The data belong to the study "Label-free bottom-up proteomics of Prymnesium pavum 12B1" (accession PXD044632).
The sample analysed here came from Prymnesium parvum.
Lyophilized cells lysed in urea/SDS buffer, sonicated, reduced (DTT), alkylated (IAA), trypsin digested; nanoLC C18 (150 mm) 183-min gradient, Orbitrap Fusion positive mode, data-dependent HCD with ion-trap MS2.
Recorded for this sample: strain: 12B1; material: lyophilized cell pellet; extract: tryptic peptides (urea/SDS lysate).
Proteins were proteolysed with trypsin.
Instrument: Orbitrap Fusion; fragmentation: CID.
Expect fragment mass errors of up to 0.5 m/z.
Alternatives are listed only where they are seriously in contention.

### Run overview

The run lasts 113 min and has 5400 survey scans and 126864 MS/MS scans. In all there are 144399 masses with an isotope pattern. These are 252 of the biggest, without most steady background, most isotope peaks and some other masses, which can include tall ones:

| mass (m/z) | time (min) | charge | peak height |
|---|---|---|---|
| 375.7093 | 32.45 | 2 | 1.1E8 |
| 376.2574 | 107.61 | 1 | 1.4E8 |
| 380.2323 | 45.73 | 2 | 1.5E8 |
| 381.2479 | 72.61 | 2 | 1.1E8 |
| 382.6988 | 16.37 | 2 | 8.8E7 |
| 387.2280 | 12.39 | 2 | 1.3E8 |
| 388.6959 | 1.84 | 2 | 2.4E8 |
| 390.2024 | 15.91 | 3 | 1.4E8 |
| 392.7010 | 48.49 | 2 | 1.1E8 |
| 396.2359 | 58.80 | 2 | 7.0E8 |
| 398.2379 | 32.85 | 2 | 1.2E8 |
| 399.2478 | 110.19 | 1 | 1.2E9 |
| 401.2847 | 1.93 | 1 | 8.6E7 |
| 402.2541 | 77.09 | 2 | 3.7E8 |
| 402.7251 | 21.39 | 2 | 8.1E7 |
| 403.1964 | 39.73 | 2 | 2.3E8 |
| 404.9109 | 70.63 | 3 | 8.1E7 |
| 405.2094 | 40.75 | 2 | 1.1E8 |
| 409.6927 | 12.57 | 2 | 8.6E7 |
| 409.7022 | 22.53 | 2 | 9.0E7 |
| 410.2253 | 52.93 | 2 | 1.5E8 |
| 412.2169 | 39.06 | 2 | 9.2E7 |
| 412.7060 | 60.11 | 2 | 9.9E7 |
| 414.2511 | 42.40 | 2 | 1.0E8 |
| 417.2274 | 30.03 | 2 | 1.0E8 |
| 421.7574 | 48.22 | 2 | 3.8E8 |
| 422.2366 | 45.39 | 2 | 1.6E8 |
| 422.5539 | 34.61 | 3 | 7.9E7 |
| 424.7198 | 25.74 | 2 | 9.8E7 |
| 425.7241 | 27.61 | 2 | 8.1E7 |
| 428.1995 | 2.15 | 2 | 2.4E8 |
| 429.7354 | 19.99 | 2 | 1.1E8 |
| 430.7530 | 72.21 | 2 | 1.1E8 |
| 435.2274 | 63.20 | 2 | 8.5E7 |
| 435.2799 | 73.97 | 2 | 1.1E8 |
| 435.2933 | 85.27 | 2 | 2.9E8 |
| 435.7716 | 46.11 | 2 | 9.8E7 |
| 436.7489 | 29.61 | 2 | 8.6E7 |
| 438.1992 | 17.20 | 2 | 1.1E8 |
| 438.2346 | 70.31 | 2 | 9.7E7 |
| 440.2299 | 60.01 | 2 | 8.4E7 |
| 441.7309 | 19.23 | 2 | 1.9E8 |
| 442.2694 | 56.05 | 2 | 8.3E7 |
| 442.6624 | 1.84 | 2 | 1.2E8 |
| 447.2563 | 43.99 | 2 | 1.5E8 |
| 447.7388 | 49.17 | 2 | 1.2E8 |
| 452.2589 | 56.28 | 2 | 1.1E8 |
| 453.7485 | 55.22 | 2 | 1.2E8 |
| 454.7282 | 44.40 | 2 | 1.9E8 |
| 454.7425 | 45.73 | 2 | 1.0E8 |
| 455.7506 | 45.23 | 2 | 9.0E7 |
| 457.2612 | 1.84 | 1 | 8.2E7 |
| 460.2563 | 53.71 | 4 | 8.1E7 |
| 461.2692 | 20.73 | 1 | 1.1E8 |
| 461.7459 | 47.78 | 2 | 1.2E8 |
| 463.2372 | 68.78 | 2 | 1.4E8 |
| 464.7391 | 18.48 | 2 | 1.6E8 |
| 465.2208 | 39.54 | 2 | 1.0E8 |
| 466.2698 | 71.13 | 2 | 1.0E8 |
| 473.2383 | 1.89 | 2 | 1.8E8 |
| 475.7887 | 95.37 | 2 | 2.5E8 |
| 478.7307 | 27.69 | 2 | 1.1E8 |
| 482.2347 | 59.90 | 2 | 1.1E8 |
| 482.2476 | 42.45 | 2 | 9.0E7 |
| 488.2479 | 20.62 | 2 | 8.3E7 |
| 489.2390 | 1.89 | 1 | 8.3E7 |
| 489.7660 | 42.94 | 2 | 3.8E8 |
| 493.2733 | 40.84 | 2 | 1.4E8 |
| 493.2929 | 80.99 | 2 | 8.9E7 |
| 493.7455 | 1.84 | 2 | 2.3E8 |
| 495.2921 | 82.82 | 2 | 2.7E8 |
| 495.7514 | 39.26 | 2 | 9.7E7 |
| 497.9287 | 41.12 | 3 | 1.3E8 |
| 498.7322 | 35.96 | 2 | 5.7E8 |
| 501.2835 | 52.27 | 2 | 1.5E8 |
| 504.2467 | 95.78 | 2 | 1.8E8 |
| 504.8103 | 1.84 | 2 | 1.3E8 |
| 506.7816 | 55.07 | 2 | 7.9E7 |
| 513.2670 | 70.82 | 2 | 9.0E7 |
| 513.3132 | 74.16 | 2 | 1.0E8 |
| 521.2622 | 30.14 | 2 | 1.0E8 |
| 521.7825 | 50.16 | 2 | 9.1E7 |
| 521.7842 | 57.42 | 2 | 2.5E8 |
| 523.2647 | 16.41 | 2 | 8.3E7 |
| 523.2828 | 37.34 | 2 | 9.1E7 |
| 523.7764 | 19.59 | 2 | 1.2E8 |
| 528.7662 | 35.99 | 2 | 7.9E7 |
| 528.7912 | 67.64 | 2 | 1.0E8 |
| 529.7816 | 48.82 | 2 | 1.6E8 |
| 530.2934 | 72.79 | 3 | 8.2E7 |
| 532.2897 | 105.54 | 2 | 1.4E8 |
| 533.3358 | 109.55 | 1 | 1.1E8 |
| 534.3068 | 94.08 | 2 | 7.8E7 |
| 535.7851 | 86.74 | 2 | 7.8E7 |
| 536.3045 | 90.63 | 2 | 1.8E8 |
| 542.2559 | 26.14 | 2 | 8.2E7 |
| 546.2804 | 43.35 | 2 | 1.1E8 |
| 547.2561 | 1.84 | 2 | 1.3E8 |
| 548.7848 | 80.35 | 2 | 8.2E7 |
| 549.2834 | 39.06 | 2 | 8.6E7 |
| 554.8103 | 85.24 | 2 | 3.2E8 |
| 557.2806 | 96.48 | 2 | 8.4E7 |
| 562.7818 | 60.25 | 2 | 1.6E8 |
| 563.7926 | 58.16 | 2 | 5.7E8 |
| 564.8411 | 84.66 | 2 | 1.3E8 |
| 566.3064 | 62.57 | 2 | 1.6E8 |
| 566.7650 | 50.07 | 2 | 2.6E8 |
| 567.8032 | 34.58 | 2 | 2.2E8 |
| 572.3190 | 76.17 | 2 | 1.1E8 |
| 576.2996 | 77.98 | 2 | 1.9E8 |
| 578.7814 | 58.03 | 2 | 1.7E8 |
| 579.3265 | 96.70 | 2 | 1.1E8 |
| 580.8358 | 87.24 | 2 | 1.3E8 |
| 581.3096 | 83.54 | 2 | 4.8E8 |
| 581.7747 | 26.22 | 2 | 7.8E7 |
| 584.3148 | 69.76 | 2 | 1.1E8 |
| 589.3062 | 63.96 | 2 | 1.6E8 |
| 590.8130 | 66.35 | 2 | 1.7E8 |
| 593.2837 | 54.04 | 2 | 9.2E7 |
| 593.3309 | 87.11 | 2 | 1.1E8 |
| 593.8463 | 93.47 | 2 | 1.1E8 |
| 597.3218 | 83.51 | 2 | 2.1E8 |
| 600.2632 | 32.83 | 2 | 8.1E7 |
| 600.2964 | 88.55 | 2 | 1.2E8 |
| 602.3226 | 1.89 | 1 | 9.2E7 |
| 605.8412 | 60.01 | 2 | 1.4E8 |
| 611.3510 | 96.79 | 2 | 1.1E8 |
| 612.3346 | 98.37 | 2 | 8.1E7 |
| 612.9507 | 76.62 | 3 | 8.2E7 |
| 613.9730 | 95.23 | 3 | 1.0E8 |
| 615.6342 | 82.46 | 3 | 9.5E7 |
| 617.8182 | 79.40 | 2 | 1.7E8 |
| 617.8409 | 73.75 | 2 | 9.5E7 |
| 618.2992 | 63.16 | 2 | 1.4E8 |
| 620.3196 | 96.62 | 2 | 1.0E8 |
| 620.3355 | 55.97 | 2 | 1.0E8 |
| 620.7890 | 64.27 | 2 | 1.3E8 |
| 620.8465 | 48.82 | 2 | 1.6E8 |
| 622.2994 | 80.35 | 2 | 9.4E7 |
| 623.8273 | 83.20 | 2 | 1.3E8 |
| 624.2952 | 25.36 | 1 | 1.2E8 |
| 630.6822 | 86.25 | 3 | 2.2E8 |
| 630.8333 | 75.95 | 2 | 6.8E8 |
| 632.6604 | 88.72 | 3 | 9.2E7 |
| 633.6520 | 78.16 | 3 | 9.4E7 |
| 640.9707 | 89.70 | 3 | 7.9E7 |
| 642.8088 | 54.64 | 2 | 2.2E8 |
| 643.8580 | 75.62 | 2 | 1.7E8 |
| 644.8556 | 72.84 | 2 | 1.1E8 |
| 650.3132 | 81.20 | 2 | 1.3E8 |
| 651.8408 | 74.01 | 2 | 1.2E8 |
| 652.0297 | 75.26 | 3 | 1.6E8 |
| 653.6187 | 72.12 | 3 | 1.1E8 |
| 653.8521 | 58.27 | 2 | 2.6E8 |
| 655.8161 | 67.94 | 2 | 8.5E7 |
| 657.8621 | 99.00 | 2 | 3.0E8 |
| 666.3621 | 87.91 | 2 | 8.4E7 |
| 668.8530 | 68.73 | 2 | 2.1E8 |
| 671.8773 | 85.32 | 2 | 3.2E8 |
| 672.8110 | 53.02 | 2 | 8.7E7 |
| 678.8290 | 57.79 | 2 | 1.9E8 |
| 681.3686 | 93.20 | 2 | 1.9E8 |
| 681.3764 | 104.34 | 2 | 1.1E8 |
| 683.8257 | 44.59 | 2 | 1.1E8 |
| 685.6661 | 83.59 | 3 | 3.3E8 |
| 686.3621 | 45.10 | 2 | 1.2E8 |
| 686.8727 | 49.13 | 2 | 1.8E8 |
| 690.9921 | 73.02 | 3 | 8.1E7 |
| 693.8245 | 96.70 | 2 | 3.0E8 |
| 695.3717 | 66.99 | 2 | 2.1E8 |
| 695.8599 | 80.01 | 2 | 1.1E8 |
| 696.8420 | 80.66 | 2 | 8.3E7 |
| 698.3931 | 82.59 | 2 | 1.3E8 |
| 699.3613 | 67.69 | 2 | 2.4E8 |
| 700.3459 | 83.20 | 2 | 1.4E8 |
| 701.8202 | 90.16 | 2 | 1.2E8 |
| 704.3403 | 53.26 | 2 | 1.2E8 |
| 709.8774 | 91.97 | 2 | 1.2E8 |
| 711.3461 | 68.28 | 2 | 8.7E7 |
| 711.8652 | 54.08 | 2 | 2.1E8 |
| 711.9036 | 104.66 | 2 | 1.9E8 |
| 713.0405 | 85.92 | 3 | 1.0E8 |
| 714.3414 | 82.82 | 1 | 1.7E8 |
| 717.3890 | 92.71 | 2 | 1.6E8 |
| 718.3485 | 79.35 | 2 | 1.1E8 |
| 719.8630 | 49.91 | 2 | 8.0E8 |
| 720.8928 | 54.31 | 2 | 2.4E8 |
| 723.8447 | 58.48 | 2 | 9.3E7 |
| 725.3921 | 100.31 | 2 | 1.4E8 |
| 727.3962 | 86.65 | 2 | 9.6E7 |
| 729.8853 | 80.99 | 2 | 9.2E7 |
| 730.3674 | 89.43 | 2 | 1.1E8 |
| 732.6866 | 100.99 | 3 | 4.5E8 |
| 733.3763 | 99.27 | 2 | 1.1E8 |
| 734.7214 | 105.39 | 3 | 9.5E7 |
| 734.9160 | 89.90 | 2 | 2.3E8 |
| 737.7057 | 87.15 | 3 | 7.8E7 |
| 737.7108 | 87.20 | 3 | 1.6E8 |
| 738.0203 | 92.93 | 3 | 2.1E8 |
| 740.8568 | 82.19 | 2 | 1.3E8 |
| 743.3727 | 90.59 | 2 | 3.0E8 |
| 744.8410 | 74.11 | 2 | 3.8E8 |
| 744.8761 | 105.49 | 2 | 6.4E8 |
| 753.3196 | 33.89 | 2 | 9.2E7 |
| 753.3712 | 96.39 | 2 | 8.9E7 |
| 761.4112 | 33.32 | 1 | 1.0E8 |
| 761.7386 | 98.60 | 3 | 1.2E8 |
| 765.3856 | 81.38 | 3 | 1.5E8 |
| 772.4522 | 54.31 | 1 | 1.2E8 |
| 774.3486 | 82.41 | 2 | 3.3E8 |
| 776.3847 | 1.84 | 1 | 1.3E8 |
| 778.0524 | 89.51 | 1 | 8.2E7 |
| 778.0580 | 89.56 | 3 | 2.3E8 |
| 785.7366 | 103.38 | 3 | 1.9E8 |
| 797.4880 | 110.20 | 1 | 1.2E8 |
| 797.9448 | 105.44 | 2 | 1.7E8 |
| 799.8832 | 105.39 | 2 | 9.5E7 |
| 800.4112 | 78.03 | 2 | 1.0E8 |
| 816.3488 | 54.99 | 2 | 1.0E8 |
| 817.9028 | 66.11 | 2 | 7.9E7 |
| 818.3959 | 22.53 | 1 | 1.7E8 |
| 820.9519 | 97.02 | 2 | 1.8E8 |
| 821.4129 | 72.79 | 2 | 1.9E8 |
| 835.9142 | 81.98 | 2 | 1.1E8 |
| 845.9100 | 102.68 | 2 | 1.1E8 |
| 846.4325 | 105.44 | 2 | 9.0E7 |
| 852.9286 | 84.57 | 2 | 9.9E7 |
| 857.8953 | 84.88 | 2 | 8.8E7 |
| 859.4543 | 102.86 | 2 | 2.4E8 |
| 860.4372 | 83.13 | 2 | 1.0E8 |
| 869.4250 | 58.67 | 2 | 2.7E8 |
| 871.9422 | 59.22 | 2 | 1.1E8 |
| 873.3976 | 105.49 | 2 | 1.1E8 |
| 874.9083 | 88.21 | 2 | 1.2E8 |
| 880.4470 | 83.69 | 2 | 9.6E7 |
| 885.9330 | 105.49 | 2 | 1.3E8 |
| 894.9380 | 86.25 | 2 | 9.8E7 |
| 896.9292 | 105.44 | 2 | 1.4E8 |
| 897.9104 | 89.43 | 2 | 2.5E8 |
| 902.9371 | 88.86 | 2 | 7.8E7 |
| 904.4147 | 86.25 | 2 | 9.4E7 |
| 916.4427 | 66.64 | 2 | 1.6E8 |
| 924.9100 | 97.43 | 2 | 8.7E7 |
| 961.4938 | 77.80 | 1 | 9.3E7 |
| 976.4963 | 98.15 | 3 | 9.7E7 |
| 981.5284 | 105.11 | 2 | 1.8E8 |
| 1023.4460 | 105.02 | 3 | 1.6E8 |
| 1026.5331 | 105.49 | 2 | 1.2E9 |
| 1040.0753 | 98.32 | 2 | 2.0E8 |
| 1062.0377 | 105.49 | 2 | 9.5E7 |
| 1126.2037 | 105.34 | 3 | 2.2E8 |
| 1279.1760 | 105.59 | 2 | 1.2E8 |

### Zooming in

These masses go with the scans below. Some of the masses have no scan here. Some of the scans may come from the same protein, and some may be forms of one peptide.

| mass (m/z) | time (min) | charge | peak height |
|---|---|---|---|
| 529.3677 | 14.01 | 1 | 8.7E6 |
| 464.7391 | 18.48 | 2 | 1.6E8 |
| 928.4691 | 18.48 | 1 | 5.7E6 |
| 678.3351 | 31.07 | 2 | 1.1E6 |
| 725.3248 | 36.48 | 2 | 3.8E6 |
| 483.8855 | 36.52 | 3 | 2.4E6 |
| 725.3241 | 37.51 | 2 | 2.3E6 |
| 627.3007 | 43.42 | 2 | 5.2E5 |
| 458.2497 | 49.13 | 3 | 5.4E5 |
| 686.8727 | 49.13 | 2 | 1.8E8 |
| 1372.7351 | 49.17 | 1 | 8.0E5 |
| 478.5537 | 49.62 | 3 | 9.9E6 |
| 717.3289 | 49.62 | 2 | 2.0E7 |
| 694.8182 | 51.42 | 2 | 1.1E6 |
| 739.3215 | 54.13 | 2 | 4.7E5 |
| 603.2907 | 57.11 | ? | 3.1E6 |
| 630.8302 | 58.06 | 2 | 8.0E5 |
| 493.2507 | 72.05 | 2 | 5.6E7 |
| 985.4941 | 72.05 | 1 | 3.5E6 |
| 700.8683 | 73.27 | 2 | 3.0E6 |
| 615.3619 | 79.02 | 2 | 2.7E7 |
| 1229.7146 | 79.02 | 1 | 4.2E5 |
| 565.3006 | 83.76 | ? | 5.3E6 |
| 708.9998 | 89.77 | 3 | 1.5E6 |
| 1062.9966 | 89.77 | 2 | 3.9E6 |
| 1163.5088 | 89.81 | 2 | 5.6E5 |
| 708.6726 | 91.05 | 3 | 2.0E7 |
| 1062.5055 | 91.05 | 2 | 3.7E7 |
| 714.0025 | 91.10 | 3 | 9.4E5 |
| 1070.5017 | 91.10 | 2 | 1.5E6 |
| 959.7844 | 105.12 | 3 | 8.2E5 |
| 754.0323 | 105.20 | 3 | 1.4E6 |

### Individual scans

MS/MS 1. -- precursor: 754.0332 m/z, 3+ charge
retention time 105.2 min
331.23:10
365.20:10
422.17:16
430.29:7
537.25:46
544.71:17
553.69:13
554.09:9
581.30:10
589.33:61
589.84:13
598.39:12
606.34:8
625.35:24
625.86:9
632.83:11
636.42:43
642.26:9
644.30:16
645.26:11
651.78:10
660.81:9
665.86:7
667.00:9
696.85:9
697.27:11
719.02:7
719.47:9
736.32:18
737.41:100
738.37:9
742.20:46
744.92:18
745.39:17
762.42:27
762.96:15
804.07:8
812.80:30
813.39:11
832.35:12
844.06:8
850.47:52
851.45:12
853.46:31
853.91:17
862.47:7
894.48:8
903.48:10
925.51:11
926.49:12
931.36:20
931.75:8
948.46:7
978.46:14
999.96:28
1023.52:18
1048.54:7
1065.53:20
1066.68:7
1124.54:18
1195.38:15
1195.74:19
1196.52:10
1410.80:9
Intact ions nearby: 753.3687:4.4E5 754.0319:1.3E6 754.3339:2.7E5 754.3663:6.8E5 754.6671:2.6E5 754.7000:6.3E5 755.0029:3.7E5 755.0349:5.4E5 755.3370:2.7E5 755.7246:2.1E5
Fragment assignments: y7 (737.41), b12-H2O 2+ (589.33), y8 (850.47), y5 (537.25), y6 (636.42), b17-H2O 2+ (853.46), b16 2+ (812.80), b15 2+ (762.42), y10 (1065.53), b12 (1195.74), b11 (1124.54), b10 (1023.52), y4 (422.17), y9 (978.46), b12 2+ (598.39), b13-H2O 2+ (632.83), y3 (365.20), y7 M+1 (738.37), b14 (1410.80), b16-H2O 2+ (804.07), a9 (894.48), b17 2+ (862.47), y10 M+1 (1066.68), b19 2+ (948.46)
Top candidate: [-17.0265]-QGLMTTVHATTASQLTVDGSMK
Confidence in the match: near certain, 99%
Protein: Glyceraldehyde-3-phosphate dehydrogenase (GapC-I, X2DAR9)

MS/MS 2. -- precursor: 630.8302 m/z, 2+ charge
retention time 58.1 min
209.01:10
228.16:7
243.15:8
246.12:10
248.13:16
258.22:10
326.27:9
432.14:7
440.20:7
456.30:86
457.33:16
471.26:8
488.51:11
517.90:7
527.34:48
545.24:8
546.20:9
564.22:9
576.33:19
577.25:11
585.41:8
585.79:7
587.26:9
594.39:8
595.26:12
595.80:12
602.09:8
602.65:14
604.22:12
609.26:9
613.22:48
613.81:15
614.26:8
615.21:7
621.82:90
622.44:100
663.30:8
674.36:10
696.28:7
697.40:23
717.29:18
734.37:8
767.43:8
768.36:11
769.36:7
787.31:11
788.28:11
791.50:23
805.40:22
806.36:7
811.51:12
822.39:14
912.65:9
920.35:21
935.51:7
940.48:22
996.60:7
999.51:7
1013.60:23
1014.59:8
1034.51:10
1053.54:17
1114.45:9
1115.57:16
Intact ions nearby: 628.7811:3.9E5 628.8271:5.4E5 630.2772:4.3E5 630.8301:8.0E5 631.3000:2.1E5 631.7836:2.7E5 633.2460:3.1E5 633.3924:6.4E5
Fragment assignments: parent-H2O 2+ (621.82), y4 (456.30), y5 (527.34), y10 (1013.60), y7 (697.40), b8 (805.40), b7-NH3 (717.29), b2 (248.13), y4 M+1 (457.33), b6-NH3 (604.22), y8 (811.51), b8-H2O (787.31), y2 (246.12), b11 (1114.45), b5-H2O (546.20), y9 (912.65), b5 (564.22), y11 2+ (587.26), y10 M+1 (1014.59), b7 (734.37), y2-H2O (228.16), b4-H2O (432.14), b8 M+1 (806.36), y10-NH3 (996.60)
Top candidate: SC[+57.0215]TTNGLAPLVK
Confidence in the match: near certain, 99%
Protein: Glyceraldehyde-3-phosphate dehydrogenase (GapC-I, X2DAR9)

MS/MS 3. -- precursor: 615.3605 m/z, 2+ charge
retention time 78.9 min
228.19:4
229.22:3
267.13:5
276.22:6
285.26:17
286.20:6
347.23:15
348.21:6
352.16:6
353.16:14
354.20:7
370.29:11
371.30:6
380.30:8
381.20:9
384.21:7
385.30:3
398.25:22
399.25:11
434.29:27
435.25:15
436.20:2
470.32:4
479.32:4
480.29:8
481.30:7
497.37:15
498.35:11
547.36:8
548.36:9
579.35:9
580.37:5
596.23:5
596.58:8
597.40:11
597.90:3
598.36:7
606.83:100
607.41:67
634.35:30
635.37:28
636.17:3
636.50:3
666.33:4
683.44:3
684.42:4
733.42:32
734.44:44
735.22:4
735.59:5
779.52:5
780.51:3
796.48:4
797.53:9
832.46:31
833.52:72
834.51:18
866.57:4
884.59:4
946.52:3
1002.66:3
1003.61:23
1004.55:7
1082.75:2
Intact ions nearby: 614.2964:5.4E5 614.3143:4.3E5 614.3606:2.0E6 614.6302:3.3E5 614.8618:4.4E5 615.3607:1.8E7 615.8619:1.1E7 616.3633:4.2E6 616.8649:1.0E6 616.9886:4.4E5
Fragment assignments: parent-H2O 2+ (606.83), y7 (733.42), y8 (832.46), y6 (634.35), y4 (434.29), b4 (398.25), b3 (285.26), y3 (347.23), b5 (497.37), a4 (370.29), b4-NH3 (381.20), b6-NH3 (579.35), y5 (547.36), b4-H2O (380.30), b5-NH3 (480.29), y2 (276.22), b8-NH3 (779.52), b3-H2O (267.13), b8 (796.48), b9-NH3 (866.57), b7-NH3 (666.33), b5-H2O (479.32), b2 (228.19), y10 (1002.66), b7 (683.44)
Top candidate: INGIVVSLSATR
Confidence in the match: near certain, 98%
Protein: Glyceraldehyde-3-phosphate dehydrogenase (GapC-I, X2DAR9)

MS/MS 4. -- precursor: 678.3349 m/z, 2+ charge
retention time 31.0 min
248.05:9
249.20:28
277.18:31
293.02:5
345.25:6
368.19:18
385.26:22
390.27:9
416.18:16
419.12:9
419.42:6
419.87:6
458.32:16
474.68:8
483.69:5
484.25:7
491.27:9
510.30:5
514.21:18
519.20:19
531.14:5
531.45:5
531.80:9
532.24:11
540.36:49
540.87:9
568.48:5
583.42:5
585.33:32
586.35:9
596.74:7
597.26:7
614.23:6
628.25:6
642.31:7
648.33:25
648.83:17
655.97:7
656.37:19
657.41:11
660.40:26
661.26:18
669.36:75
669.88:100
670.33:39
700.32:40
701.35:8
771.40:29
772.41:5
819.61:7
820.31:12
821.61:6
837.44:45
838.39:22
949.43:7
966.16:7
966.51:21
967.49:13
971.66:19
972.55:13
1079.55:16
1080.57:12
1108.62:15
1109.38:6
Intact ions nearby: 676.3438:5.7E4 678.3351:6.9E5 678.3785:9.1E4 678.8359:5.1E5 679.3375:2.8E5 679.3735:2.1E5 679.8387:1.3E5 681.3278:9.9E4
Fragment assignments: no ion series assigned
Top candidate: not identified

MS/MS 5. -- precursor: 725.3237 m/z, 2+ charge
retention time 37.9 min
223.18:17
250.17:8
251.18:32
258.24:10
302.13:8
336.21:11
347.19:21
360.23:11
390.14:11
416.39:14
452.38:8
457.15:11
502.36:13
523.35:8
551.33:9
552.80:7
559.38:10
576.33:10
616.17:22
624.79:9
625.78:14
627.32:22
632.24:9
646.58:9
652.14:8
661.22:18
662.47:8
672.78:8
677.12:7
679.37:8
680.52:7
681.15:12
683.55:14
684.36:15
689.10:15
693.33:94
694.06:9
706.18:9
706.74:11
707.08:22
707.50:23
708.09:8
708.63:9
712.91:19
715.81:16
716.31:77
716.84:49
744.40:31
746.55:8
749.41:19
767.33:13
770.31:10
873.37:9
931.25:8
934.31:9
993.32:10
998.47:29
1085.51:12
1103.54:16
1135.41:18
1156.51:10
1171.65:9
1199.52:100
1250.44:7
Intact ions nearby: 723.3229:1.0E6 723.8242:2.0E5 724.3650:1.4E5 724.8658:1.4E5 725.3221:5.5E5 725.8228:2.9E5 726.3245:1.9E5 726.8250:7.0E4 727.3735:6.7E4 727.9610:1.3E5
Fragment assignments: y10 (1199.52), parent-H2O 2+ (716.31), b2 (251.18), y8 (998.47), b3-H2O (347.19), b7-H2O (749.41), a2 (223.18), b7 (767.33), y9 (1085.51), y3 (457.15), b10 (1156.51), y6 (770.31), b4 (452.38)
Top candidate: HINSPMSPEYM[+15.9949]K
Confidence in the match: near certain, 99%
Protein: Glyceraldehyde-3-phosphate dehydrogenase (GapC-I, X2DAR9)

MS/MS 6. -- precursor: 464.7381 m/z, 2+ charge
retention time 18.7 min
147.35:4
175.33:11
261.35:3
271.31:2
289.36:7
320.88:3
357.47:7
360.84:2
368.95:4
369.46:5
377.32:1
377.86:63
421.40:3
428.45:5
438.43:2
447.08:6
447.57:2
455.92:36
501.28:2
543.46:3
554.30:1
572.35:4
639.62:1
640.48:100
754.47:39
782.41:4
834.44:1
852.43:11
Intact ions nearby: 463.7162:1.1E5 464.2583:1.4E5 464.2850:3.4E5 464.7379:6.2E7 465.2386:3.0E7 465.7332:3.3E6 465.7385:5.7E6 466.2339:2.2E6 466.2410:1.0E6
Fragment assignments: y6 (640.48), y7 2+ (377.86), y7 (754.47), parent-H2O 2+ (455.92), b2 (175.33), b3 (289.36), y3 (357.47), y4 (428.45), b8 (782.41), b6 (572.35), a3 (261.35), y6 2+ (320.88), y5 (543.46), y8 2+ (421.40), b5 (501.28), b3-H2O (271.31), b6-H2O (554.30)
Top candidate: SSNPDAPIK
Confidence in the match: near certain, 99%
Protein: Glyceraldehyde-3-phosphate dehydrogenase (GapC-I, X2DAR9)

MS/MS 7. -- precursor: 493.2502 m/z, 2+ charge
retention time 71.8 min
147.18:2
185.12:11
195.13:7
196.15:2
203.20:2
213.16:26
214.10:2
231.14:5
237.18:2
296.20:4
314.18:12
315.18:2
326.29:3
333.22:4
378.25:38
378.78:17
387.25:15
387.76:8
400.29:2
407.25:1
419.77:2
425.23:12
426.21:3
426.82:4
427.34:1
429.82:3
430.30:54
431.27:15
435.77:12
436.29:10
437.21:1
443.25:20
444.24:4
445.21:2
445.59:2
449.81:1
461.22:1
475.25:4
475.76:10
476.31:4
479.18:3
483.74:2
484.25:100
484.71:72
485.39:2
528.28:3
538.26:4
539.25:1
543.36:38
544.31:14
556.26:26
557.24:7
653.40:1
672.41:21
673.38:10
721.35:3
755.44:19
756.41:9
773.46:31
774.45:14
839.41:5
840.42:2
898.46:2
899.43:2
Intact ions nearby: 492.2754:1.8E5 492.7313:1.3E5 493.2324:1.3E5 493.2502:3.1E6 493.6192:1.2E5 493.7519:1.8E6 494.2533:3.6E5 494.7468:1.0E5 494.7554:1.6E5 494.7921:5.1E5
Fragment assignments: parent-H2O 2+ (484.25), y3 (430.30), y4 (543.36), y6-H2O 2+ (378.25), y6 (773.46), b5 (556.26), b2 (213.16), y5 (672.41), b4 (443.25), y6-H2O (755.44), y6 2+ (387.25), y3 M+1 (431.27), y6 M+1 (774.45), y4 M+1 (544.31), y7 2+ (435.77), b3 (314.18), b4-H2O (425.23), a2 (185.12), y5 M+1 (673.38), b5 M+1 (557.24), b2-H2O (195.13), b7 (839.41), y7-H2O 2+ (426.82), b4 M+1 (444.24), y2 (333.22), b3-H2O (296.20), b5-H2O (538.26), a5 (528.28), b4-H2O M+1 (426.21), b7 M+1 (840.42), y1 (147.18), b5-H2O M+1 (539.25)
Top candidate: DPTEIPWK
Confidence in the match: near certain, 99%
Protein: Glyceraldehyde-3-phosphate dehydrogenase (GapC-I, X2DAR9)

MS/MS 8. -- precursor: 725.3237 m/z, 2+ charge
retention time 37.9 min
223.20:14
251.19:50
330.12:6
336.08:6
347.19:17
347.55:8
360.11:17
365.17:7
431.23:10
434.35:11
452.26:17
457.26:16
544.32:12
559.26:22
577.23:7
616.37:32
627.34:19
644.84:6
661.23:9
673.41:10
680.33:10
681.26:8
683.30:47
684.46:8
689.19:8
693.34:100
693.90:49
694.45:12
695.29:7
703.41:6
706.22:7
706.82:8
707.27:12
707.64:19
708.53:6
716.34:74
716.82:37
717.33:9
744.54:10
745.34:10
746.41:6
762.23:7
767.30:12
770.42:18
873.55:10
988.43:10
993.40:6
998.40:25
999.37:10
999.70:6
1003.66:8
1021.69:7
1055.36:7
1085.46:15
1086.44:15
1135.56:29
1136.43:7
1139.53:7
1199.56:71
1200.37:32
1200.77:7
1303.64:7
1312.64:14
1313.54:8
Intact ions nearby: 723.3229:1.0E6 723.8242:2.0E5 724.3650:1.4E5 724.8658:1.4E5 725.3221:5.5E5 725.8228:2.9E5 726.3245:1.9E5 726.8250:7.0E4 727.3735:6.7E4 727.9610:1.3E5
The same precursor as scan 5 and at about the same time. Recurring here: that scan's b2, b4, b7, y3, y6, y8, y9 and y10.
Fragment assignments: parent-H2O 2+ (716.34), y10 (1199.56), b2 (251.19), y5 (683.30), y10 M+1 (1200.37), y8 (998.40), y6 (770.42), b3-H2O (347.19), b4 (452.26), y3 (457.26), y9 (1085.46), y11 (1312.64), a2 (223.20), b7 (767.30), b4-H2O (434.35), b6 (680.33), y8 M+1 (999.37), y11 M+1 (1313.54), y5 M+1 (684.46), b11 (1303.64), b3 (365.17), b10-NH3 (1139.53), b9 (993.40)
Top candidate: HINSPMSPEYM[+15.9949]K
Confidence in the match: near certain, 99%
Protein: Glyceraldehyde-3-phosphate dehydrogenase (GapC-I, X2DAR9)

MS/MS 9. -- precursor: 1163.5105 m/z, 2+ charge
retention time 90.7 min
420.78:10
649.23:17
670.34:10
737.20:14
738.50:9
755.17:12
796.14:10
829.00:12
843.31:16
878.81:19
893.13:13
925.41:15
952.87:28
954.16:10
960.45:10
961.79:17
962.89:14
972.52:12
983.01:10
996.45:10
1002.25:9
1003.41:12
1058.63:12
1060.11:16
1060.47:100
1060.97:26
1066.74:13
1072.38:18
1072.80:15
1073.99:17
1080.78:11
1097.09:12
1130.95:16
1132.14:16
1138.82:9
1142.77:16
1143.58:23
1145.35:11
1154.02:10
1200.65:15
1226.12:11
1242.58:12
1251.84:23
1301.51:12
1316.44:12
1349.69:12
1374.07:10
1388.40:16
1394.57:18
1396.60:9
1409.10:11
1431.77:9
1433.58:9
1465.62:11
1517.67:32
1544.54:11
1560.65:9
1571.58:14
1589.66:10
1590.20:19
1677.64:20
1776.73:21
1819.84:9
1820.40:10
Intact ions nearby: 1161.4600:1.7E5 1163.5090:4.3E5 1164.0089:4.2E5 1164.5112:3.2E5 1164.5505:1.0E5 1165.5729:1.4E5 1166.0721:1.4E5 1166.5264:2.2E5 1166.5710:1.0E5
Fragment assignments: y14 (1517.67), y10 (1143.58), y16 (1776.73), y15 (1677.64), y9 (1072.38), b6 (649.23), y13 (1388.40), y8 (925.41), y11 (1200.65), y6 (737.20), b15-H2O (1571.58), y12 (1301.51), b15 (1589.66), b17 (1819.84)
Top candidate: TGVEYVC[+57.0215]ESTGAFTSTESC[+57.0215]LK
Confidence in the match: near certain, 99%
Protein: Glyceraldehyde-3-phosphate dehydrogenase (GapC-I, X2DAR9)

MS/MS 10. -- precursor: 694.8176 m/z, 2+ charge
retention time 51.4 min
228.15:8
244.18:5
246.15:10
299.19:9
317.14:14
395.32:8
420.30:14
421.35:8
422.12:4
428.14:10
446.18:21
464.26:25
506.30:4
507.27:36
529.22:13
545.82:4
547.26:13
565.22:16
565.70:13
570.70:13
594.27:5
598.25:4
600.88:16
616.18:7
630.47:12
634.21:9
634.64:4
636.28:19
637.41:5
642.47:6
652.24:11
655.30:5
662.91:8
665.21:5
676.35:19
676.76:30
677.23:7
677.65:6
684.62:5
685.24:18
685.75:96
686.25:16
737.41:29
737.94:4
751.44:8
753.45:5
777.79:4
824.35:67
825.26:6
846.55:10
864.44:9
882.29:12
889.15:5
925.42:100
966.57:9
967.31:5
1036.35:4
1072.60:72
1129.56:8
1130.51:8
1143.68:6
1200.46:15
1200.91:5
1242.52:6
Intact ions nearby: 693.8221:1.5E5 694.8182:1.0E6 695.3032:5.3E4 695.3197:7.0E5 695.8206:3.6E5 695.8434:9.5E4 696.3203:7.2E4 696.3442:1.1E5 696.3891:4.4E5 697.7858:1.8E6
Compared with scan 9, this peptide measures about 937.39 Da lighter. Recurring here: scan 9's y6, y8, y9, y10 and y11. Shifted by that mass: scan 9's b15 to 652.24 (b7 here), b17 to 882.29 (b9 here).
Fragment assignments: y8 (925.42), parent-H2O 2+ (685.75), y9 (1072.60), y7 (824.35), y4 (507.27), y6 (737.41), b5 (464.26), b5-H2O (446.18), y5 (636.28), b6 (565.22), y11 2+ (600.88), y11 (1200.46), b4 (317.14), y3 (420.30), b6-H2O (547.26), b9 (882.29), b7 (652.24), b3 (246.15), b4-H2O (299.19), b7-H2O (634.21), b9-H2O (864.44), b3-H2O (228.15), b11 (1129.56), y10 (1143.68), b12 (1242.52), y7 M+1 (825.26), y5 M+1 (637.41), b8 (753.45)
Top candidate: STGAFTSTESC[+57.0215]LK
Confidence in the match: near certain, 99%
Protein: Glyceraldehyde-3-phosphate dehydrogenase (GapC-I, X2DAR9)

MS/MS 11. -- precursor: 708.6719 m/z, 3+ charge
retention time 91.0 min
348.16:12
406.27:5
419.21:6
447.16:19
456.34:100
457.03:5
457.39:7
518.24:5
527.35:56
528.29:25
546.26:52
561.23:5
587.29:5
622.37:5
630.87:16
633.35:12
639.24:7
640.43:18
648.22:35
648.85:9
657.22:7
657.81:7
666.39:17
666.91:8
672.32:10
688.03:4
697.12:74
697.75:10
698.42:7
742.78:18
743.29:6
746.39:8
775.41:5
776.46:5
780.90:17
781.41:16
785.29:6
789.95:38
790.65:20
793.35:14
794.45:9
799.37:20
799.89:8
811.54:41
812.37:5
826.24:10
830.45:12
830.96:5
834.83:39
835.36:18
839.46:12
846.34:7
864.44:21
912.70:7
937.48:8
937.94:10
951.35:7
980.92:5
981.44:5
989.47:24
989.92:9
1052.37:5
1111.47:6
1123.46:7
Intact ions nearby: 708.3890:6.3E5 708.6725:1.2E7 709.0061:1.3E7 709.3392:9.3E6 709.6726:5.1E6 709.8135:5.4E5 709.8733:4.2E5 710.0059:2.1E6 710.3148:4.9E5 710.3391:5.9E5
Against scan 2, the neutral mass is about 863.35 Da heavier. Shared peaks include that scan's y4, y5, y8, y9 and y11 2+. Shifted by that mass: scan 2's b2 to 1111.47 (b10 here).
Fragment assignments: y4 (456.34), y5 (527.35), b5 (546.26), y8 (811.54), b16 2+ (834.83), y15 2+ (789.95), b12-H2O 2+ (648.22), b19 2+ (989.47), b8 (864.44), b15 2+ (799.37), b4 (447.16), y6 (640.43), b14 2+ (742.78), y15-H2O 2+ (780.90), y13 2+ (666.39), y12 2+ (630.87), b7 (793.35), y16-H2O 2+ (830.45), b6 (633.35), b3 (348.16), y16 2+ (839.46), y14 2+ (746.39), y18-H2O 2+ (937.48), b9 (951.35), y9 (912.70), b8-H2O (846.34), a4 (419.21), b10 (1111.47), b7-H2O (775.41), a5 (518.24), y11 2+ (587.29), y8 2+ (406.27), y8 M+1 (812.37)
Top candidate: TMDVVSC[+57.0215]ASC[+57.0215]TTNGLAPLVK
Confidence in the match: near certain, 99%
Protein: Glyceraldehyde-3-phosphate dehydrogenase (GapC-I, X2DAR9)

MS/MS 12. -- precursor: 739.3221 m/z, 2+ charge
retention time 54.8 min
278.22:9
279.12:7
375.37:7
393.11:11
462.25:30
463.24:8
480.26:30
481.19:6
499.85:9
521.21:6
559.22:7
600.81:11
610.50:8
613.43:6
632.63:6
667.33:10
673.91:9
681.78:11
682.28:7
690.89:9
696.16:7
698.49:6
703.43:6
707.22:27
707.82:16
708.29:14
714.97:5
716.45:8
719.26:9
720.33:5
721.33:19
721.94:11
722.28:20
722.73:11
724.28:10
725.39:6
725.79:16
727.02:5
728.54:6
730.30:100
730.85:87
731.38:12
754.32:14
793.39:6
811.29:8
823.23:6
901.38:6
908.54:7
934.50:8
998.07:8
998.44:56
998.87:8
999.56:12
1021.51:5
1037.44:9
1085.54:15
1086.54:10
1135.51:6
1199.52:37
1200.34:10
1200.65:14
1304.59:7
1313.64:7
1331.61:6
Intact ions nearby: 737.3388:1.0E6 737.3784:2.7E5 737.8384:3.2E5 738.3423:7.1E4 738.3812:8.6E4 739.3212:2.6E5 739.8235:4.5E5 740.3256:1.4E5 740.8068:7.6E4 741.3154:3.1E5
Relative to scan 5, the neutral mass is about 28.00 Da heavier. Shared peaks include scan 5's y8, y9 and y10. Moved by the same mass: that scan's b2 to 279.12, b4 to 480.26.
Fragment assignments: parent-H2O 2+ (730.30), y8 (998.44), y10 (1199.52), b4 (480.26), b4-H2O (462.25), b6-NH3 (707.22), y9 (1085.54), y6 (754.32), b3 (393.11), b6 (724.28), y5 (667.33), y9 M+1 (1086.54), y10 M+1 (1200.34), b9 (1037.44), y2 (278.22), y8 2+ (499.85), b7 (811.29), b8 (908.54), b2 (279.12), b5-H2O (559.22), b11-H2O (1313.64), b4 M+1 (481.19), b11 (1331.61), y7 (901.38), b7-H2O (793.39), b6 M+1 (725.39)
Top candidate: [+27.9949]-HINSPM[+15.9949]SPEYMK
Confidence in the match: likely, 70%
Runners-up: [+27.9949]-HINSP[+15.9949]MSPEYMK, long shot, 5%; other, long shot, 25%
Localization is not certain.
Protein: Glyceraldehyde-3-phosphate dehydrogenase (GapC-I, X2DAR9), if the peptide is right

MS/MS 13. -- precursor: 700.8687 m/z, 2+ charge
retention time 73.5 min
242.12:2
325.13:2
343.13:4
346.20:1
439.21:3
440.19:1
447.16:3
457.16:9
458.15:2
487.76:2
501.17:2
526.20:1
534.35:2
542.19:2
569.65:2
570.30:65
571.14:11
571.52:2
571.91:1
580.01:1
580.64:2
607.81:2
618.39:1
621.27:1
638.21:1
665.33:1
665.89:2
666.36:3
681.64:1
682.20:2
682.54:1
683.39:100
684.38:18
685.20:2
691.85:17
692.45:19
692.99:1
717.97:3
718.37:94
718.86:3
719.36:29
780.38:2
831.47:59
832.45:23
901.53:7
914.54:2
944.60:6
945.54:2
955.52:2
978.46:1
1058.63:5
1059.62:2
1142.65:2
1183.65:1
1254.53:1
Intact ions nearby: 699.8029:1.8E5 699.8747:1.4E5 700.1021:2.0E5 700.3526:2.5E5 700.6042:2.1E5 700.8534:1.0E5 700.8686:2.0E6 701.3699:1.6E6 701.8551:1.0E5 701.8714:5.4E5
Fragment assignments: b7 (683.39), y8 (718.37), b6 (570.30), y9 (831.47), y9 M+1 (832.45), b7 M+1 (684.38), parent-H2O 2+ (691.85), b6 M+1 (571.14), b5 (457.16), y10 (944.60), y11 (1058.63), b4 (343.13), b5-H2O (439.21), y5 (447.16), b7-NH3 (666.36), b4-H2O (325.13), a6 (542.19), y6 (534.35), y11 M+1 (1059.62), y10 M+1 (945.54), b5 M+1 (458.15), y4 (346.20), b13 (1183.65)
Top candidate: [+27.9949]-AAATNIIPSSTGAAK
Confidence in the match: very likely, 90%
Protein: Glyceraldehyde-3-phosphate dehydrogenase (GapC-I, X2DAR9)

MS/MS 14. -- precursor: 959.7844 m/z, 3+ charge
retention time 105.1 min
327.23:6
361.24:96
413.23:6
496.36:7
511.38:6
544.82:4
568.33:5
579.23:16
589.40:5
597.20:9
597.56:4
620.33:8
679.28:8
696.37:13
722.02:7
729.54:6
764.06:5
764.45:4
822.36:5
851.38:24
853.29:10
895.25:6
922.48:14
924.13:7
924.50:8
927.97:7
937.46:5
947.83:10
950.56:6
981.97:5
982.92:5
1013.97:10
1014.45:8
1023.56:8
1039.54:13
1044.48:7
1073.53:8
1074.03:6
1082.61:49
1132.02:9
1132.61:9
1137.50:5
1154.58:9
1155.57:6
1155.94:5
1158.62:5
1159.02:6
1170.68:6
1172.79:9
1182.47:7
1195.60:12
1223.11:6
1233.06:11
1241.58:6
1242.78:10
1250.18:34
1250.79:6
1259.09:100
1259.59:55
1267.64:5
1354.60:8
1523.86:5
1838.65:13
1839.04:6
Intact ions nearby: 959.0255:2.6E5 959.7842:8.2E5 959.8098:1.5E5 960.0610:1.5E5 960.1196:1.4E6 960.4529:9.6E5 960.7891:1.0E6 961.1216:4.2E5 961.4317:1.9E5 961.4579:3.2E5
Against scan 1, this peptide measures about 617.25 Da heavier. The peaks in common include scan 1's b10 and b12. Shifted by that mass: that scan's y4 to 1039.54 (y9 here), y5 to 1154.58 (y10 here), y7 to 1354.60 (y12 here).
Fragment assignments: b25 2+ (1259.09), y2 (361.24), y20 2+ (1082.61), b25-H2O 2+ (1250.18), b8 (851.38), b9 (922.48), b7-H2O (696.37), y9 (1039.54), b12 (1195.60), y23 2+ (1233.06), y19 2+ (1013.97), y10 (1154.58), y21 2+ (1132.02), y12 (1354.60), y5 (620.33), b10 (1023.56), y20-H2O 2+ (1073.53), y17 2+ (927.97), y22 2+ (1182.47), b18 (1839.04), b4 (413.23), y10 M+1 (1155.57), b15 (1523.86), y10-NH3 (1137.50)
Top candidate: [-17.0265]-QGLMTTVHATTASQLTVDGSM[+15.9949]KGSDWR
Confidence in the match: near certain, 99%
Protein: Glyceraldehyde-3-phosphate dehydrogenase (GapC-I, X2DAR9)

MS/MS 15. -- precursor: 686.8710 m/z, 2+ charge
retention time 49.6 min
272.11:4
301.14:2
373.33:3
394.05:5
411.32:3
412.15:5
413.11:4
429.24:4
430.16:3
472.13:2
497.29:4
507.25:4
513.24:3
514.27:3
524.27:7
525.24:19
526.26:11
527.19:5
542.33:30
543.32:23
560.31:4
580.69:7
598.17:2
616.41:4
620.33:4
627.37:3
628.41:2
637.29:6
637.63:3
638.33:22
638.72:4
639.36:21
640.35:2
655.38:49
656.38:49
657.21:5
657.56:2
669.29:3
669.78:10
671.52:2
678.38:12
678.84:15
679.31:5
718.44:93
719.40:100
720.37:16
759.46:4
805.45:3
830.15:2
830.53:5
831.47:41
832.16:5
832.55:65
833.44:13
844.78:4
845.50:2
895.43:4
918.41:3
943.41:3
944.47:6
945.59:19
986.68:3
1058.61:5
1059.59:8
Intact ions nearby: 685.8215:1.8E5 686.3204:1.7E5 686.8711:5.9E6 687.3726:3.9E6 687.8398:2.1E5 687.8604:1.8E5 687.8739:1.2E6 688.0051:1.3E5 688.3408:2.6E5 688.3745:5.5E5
Compared with scan 13, this peptide measures about 28.00 Da lighter. The peaks in common include scan 13's y8, y9, y10 and y11. Moved by the same mass: scan 13's b6 to 542.33, b7 to 655.38.
Fragment assignments: y8 (718.44), b7 (655.38), y9 (831.47), b6 (542.33), b7-NH3 (638.33), b6-NH3 (525.24), parent-NH3 2+ (678.84), b6-H2O (524.27), b7-H2O (637.29), y10 (944.47), y11 (1058.61), b5-NH3 (412.15), a7 (627.37)
Top candidate: AAATNIIPSSTGAAK
Confidence in the match: very likely, 90%
Protein: Glyceraldehyde-3-phosphate dehydrogenase (GapC-I, X2DAR9)

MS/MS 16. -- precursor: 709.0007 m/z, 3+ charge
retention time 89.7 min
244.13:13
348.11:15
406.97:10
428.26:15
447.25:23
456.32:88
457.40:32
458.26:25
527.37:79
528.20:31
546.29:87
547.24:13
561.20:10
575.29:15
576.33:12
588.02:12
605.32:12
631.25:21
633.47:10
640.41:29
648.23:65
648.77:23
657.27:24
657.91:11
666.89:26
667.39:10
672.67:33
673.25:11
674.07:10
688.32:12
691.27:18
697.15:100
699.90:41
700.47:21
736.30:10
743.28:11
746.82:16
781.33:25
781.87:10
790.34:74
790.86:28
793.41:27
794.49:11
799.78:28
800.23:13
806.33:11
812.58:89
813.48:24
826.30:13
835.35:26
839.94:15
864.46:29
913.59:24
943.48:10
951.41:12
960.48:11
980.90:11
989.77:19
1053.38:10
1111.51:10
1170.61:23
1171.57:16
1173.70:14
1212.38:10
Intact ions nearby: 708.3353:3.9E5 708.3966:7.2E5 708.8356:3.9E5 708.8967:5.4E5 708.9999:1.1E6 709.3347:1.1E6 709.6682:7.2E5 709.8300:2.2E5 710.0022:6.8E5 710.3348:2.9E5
Relative to scan 11, the neutral mass is about 0.99 Da heavier. Recurring here: that scan's b15 2+, y4, y5, y6, y12 2+, y14 2+, y15 2+ and y16 2+.
Fragment assignments: y7 (697.15), y8 (812.58), y4 (456.32), b5 (546.29), y5 (527.37), y15 2+ (790.34), b12-H2O 2+ (648.23), y4 M+1 (457.40), y5 M+1 (528.20), b8 (864.46), y6 (640.41), b15 2+ (799.78), b7 (793.41), b16 2+ (835.35), y13 2+ (666.89), y8 M+1 (813.48), y9 (913.59), b12 2+ (657.27), b4 (447.25), y12 2+ (631.25), y14 2+ (746.82), b3 (348.11), y16 2+ (839.94), b5 M+1 (547.24), b9 (951.41), y11 2+ (588.02), b7 M+1 (794.49), b14 2+ (743.28), b11 (1212.38), b10 (1111.51), y8 2+ (406.97), b6 (633.47)
Top candidate: TMDVVSC[+57.0215]ASC[+57.0215]TTN[+0.9840]GLAPLVK
Confidence in the match: near certain, 99%
Protein: Glyceraldehyde-3-phosphate dehydrogenase (GapC-I, X2DAR9)

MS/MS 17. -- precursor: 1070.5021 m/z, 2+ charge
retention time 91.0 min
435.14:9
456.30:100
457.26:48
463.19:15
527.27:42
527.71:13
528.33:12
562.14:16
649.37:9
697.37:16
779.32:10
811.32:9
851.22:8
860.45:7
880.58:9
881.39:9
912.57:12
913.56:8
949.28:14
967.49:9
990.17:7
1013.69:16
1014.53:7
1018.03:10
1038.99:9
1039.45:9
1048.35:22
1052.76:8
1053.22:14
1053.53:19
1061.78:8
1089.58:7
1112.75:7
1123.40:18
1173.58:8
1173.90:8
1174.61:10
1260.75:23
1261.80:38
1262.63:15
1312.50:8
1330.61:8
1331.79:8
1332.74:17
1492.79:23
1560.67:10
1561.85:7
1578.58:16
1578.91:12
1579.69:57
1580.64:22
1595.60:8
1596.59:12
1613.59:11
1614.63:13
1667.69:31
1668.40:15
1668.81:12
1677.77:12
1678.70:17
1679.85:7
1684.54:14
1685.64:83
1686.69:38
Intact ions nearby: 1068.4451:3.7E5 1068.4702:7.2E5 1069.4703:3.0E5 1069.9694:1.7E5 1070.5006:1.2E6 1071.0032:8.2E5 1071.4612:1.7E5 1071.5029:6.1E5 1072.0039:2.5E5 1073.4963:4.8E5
Against scan 11, the neutral mass is about 16.00 Da heavier. The peaks in common include that scan's y4, y5, y8 and y9. Shifted by that mass: that scan's b4 to 463.19, b5 to 562.14, b6 to 649.37, b9 to 967.49.
Fragment assignments: y4 (456.30), y5 (527.27), y12 (1260.75), y7 (697.37), y10 (1013.69), b5 (562.14), y15 (1578.58), b4 (463.19), b16 (1684.54), b9-H2O (949.28), b15 M+1 (1614.63), y9 (912.57), y16 (1677.77), b15-NH3 (1596.59), b15 (1613.59), y15-H2O (1560.67), b6 (649.37), b9 (967.49), a4 (435.14), y8 (811.32), y11 (1173.58), b12-NH3 (1312.50), y9 M+1 (913.56), b15-H2O (1595.60), y10 M+1 (1014.53), y15-H2O M+1 (1561.85)
Top candidate: TM[+15.9949]DVVSC[+57.0215]ASC[+57.0215]TTNGLAPLVK
Confidence in the match: near certain, 99%
Protein: Glyceraldehyde-3-phosphate dehydrogenase (GapC-I, X2DAR9)

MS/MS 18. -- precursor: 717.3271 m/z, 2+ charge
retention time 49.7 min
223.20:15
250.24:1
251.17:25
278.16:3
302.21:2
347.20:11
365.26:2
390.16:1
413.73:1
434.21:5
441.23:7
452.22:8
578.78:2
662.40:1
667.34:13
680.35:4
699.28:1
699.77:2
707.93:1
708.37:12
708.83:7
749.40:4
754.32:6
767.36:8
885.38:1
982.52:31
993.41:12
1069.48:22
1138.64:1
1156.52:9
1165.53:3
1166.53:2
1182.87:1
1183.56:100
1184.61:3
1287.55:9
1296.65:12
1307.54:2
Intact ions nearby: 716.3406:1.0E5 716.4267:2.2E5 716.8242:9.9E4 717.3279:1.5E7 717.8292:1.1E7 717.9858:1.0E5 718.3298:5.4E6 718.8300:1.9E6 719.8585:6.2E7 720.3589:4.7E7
Compared with scan 5, this peptide measures about 15.99 Da lighter. Recurring here: scan 5's b2, b4, b7 and b10. Moved by the same mass: scan 5's y3 to 441.23, y6 to 754.32, y8 to 982.52, y9 to 1069.48, y10 to 1183.56.
Fragment assignments: y10 (1183.56), y8 (982.52), b2 (251.17), y9 (1069.48), a2 (223.20), y5 (667.34), y11 (1296.65), b9 (993.41), parent-H2O 2+ (708.37), b3-H2O (347.20), b11 (1287.55), b10 (1156.52), b7 (767.36), b4 (452.22), y3 (441.23), y6 (754.32), b4-H2O (434.21), b7-H2O (749.40), b6 (680.35), y10-H2O (1165.53), y10 M+1 (1184.61), y2 (278.16), b3 (365.26), b6-H2O (662.40)
Top candidate: HINSPMSPEYMK
Confidence in the match: near certain, 99%
Protein: Glyceraldehyde-3-phosphate dehydrogenase (GapC-I, X2DAR9)

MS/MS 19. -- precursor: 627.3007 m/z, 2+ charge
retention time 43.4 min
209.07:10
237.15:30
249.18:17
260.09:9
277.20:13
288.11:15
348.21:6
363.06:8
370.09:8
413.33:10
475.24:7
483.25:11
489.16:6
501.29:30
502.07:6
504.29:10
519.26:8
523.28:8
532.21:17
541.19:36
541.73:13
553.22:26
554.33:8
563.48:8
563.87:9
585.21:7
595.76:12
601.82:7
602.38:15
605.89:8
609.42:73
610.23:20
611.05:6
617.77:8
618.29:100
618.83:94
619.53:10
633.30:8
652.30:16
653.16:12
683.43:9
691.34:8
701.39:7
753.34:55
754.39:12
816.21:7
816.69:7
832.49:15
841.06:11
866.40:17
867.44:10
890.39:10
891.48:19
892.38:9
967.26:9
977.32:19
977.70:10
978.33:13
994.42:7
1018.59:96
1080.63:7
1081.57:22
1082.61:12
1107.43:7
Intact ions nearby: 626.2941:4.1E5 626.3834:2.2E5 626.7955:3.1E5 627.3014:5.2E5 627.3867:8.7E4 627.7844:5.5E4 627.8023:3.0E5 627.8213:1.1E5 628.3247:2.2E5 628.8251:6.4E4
Fragment assignments: parent-H2O 2+ (618.29), y7 (753.34), y10 2+ (541.19), b5 (501.29), y5 (553.22), y10 (1081.57), y8 (866.40), y6 (652.30), b6 (602.38), y10 M+1 (1082.61), y7 M+1 (754.39), b5-H2O (483.25), y8 M+1 (867.44), b7-H2O (683.43), b3 (260.09), y5 M+1 (554.33), b4-H2O (370.09), b6-NH3 (585.21), b7 (701.39), y9 (994.42), b11 (1107.43)
Top candidate: TASQLTVDGSM[+15.9949]K
Confidence in the match: near certain, 99%
Protein: Glyceraldehyde-3-phosphate dehydrogenase (GapC-I, X2DAR9)

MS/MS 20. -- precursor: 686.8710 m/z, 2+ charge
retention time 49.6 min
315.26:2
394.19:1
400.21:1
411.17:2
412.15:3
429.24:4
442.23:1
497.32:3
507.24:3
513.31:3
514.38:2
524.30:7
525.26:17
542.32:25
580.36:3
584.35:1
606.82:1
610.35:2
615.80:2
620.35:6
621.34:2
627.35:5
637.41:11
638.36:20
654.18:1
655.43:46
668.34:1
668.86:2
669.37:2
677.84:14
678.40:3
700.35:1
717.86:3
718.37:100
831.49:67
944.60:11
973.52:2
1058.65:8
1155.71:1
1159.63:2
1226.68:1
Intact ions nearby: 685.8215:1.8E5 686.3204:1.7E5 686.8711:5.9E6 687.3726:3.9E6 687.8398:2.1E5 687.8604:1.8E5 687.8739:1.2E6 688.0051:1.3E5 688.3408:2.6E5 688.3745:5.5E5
Same precursor as scan 15 and at about the same time. Recurring here: scan 15's b6, b7, y8, y9, y10 and y11.
Fragment assignments: y8 (718.37), y9 (831.49), b7 (655.43), b6 (542.32), b7-NH3 (638.36), b6-NH3 (525.26), parent-H2O 2+ (677.84), y10 (944.60), b7-H2O (637.41), y11 (1058.65), b6-H2O (524.30), a7 (627.35), b5-NH3 (412.15), y12 2+ (580.36), y12 (1159.63), b14 (1226.68)
Top candidate: AAATNIIPSSTGAAK
Confidence in the match: near certain, 99%
Protein: Glyceraldehyde-3-phosphate dehydrogenase (GapC-I, X2DAR9)

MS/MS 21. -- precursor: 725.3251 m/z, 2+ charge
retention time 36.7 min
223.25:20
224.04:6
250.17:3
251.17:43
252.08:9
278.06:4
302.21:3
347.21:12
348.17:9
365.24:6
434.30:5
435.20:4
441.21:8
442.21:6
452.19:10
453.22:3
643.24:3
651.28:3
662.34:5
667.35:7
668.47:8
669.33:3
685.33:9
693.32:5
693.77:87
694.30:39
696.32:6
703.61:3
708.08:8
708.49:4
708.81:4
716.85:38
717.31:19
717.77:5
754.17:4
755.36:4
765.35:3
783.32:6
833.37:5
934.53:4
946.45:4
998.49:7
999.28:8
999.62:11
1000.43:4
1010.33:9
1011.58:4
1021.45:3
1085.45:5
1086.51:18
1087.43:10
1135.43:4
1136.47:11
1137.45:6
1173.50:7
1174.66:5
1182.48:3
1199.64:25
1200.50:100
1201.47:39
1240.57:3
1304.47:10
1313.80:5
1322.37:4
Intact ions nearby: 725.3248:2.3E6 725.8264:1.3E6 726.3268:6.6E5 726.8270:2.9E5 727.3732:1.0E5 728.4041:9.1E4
Same precursor as scan 5. A modification may sit on another residue here, which would move the fragments between the two sites. Recurring here: that scan's b2, b4, y8, y9 and y10.
Fragment assignments: b2 (251.17), y10 (1199.64), a2 (223.25), parent-NH3 2+ (717.31), b3-H2O (347.21), b4 (452.19), y3 (441.21), y8 (998.49), y5 (667.35), b6 (696.32), b7 (783.32), b3 (365.24), y9 (1085.45), b4-H2O (434.30), y2 (278.06), a7 (755.36), y10-NH3 (1182.48), b7-H2O (765.35), b4 M+1 (453.22)
Top candidate: HINSPM[+15.9949]SPEYMK
Confidence in the match: near certain, 99%
Protein: Glyceraldehyde-3-phosphate dehydrogenase (GapC-I, X2DAR9)

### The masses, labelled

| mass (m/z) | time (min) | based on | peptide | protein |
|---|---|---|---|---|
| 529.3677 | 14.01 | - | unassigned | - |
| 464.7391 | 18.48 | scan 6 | SSNPDAPIK | GapC-I |
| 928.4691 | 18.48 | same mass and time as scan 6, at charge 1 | SSNPDAPIK | GapC-I |
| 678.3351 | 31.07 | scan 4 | unassigned | - |
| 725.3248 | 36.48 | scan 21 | HINSPM[+15.9949]SPEYMK | GapC-I |
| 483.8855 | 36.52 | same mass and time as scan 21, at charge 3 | HINSPM[+15.9949]SPEYMK | GapC-I |
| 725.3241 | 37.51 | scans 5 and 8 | HINSPMSPEYM[+15.9949]K | GapC-I |
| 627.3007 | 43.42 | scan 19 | TASQLTVDGSM[+15.9949]K | GapC-I |
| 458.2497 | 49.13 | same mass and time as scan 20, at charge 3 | AAATNIIPSSTGAAK | GapC-I |
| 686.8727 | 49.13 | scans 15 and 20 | AAATNIIPSSTGAAK | GapC-I |
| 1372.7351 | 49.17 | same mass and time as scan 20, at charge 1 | AAATNIIPSSTGAAK | GapC-I |
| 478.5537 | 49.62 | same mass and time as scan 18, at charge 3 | HINSPMSPEYMK | GapC-I |
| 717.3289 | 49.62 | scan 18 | HINSPMSPEYMK | GapC-I |
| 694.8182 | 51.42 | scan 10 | STGAFTSTESC[+57.0215]LK | GapC-I |
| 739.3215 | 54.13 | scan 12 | [+27.9949]-HINSPM[+15.9949]SPEYMK (uncertain) | GapC-I, if the peptide is right |
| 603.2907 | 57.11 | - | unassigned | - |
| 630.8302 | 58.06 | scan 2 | SC[+57.0215]TTNGLAPLVK | GapC-I |
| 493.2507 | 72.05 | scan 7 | DPTEIPWK | GapC-I |
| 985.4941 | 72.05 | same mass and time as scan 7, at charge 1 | DPTEIPWK | GapC-I |
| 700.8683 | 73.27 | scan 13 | [+27.9949]-AAATNIIPSSTGAAK | GapC-I |
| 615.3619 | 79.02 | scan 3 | INGIVVSLSATR | GapC-I |
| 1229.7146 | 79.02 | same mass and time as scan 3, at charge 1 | INGIVVSLSATR | GapC-I |
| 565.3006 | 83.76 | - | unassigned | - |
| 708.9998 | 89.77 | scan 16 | TMDVVSC[+57.0215]ASC[+57.0215]TTN[+0.9840]GLAPLVK | GapC-I |
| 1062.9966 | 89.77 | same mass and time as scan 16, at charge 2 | TMDVVSC[+57.0215]ASC[+57.0215]TTN[+0.9840]GLAPLVK | GapC-I |
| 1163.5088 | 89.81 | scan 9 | TGVEYVC[+57.0215]ESTGAFTSTESC[+57.0215]LK | GapC-I |
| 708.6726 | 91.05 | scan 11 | TMDVVSC[+57.0215]ASC[+57.0215]TTNGLAPLVK | GapC-I |
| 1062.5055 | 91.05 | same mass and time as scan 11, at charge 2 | TMDVVSC[+57.0215]ASC[+57.0215]TTNGLAPLVK | GapC-I |
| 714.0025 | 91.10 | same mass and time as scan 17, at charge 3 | TM[+15.9949]DVVSC[+57.0215]ASC[+57.0215]TTNGLAPLVK | GapC-I |
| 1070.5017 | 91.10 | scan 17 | TM[+15.9949]DVVSC[+57.0215]ASC[+57.0215]TTNGLAPLVK | GapC-I |
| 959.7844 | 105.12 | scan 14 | [-17.0265]-QGLMTTVHATTASQLTVDGSM[+15.9949]KGSDWR | GapC-I |
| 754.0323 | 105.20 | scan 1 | [-17.0265]-QGLMTTVHATTASQLTVDGSMK | GapC-I |

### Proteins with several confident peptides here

- Scans 1, 2, 3, 5, 6, 7, 8, 9, 10, 11, 13, 14, 15, 16, 17, 18, 19, 20 and 21: 12 peptides of Glyceraldehyde-3-phosphate dehydrogenase (GapC-I, X2DAR9). These scans cover residues 41-49, 76-87, 112-131, 133-153, 189-208, 218-244 and 248-262 of its 392 residues. Scan 12 may belong here too.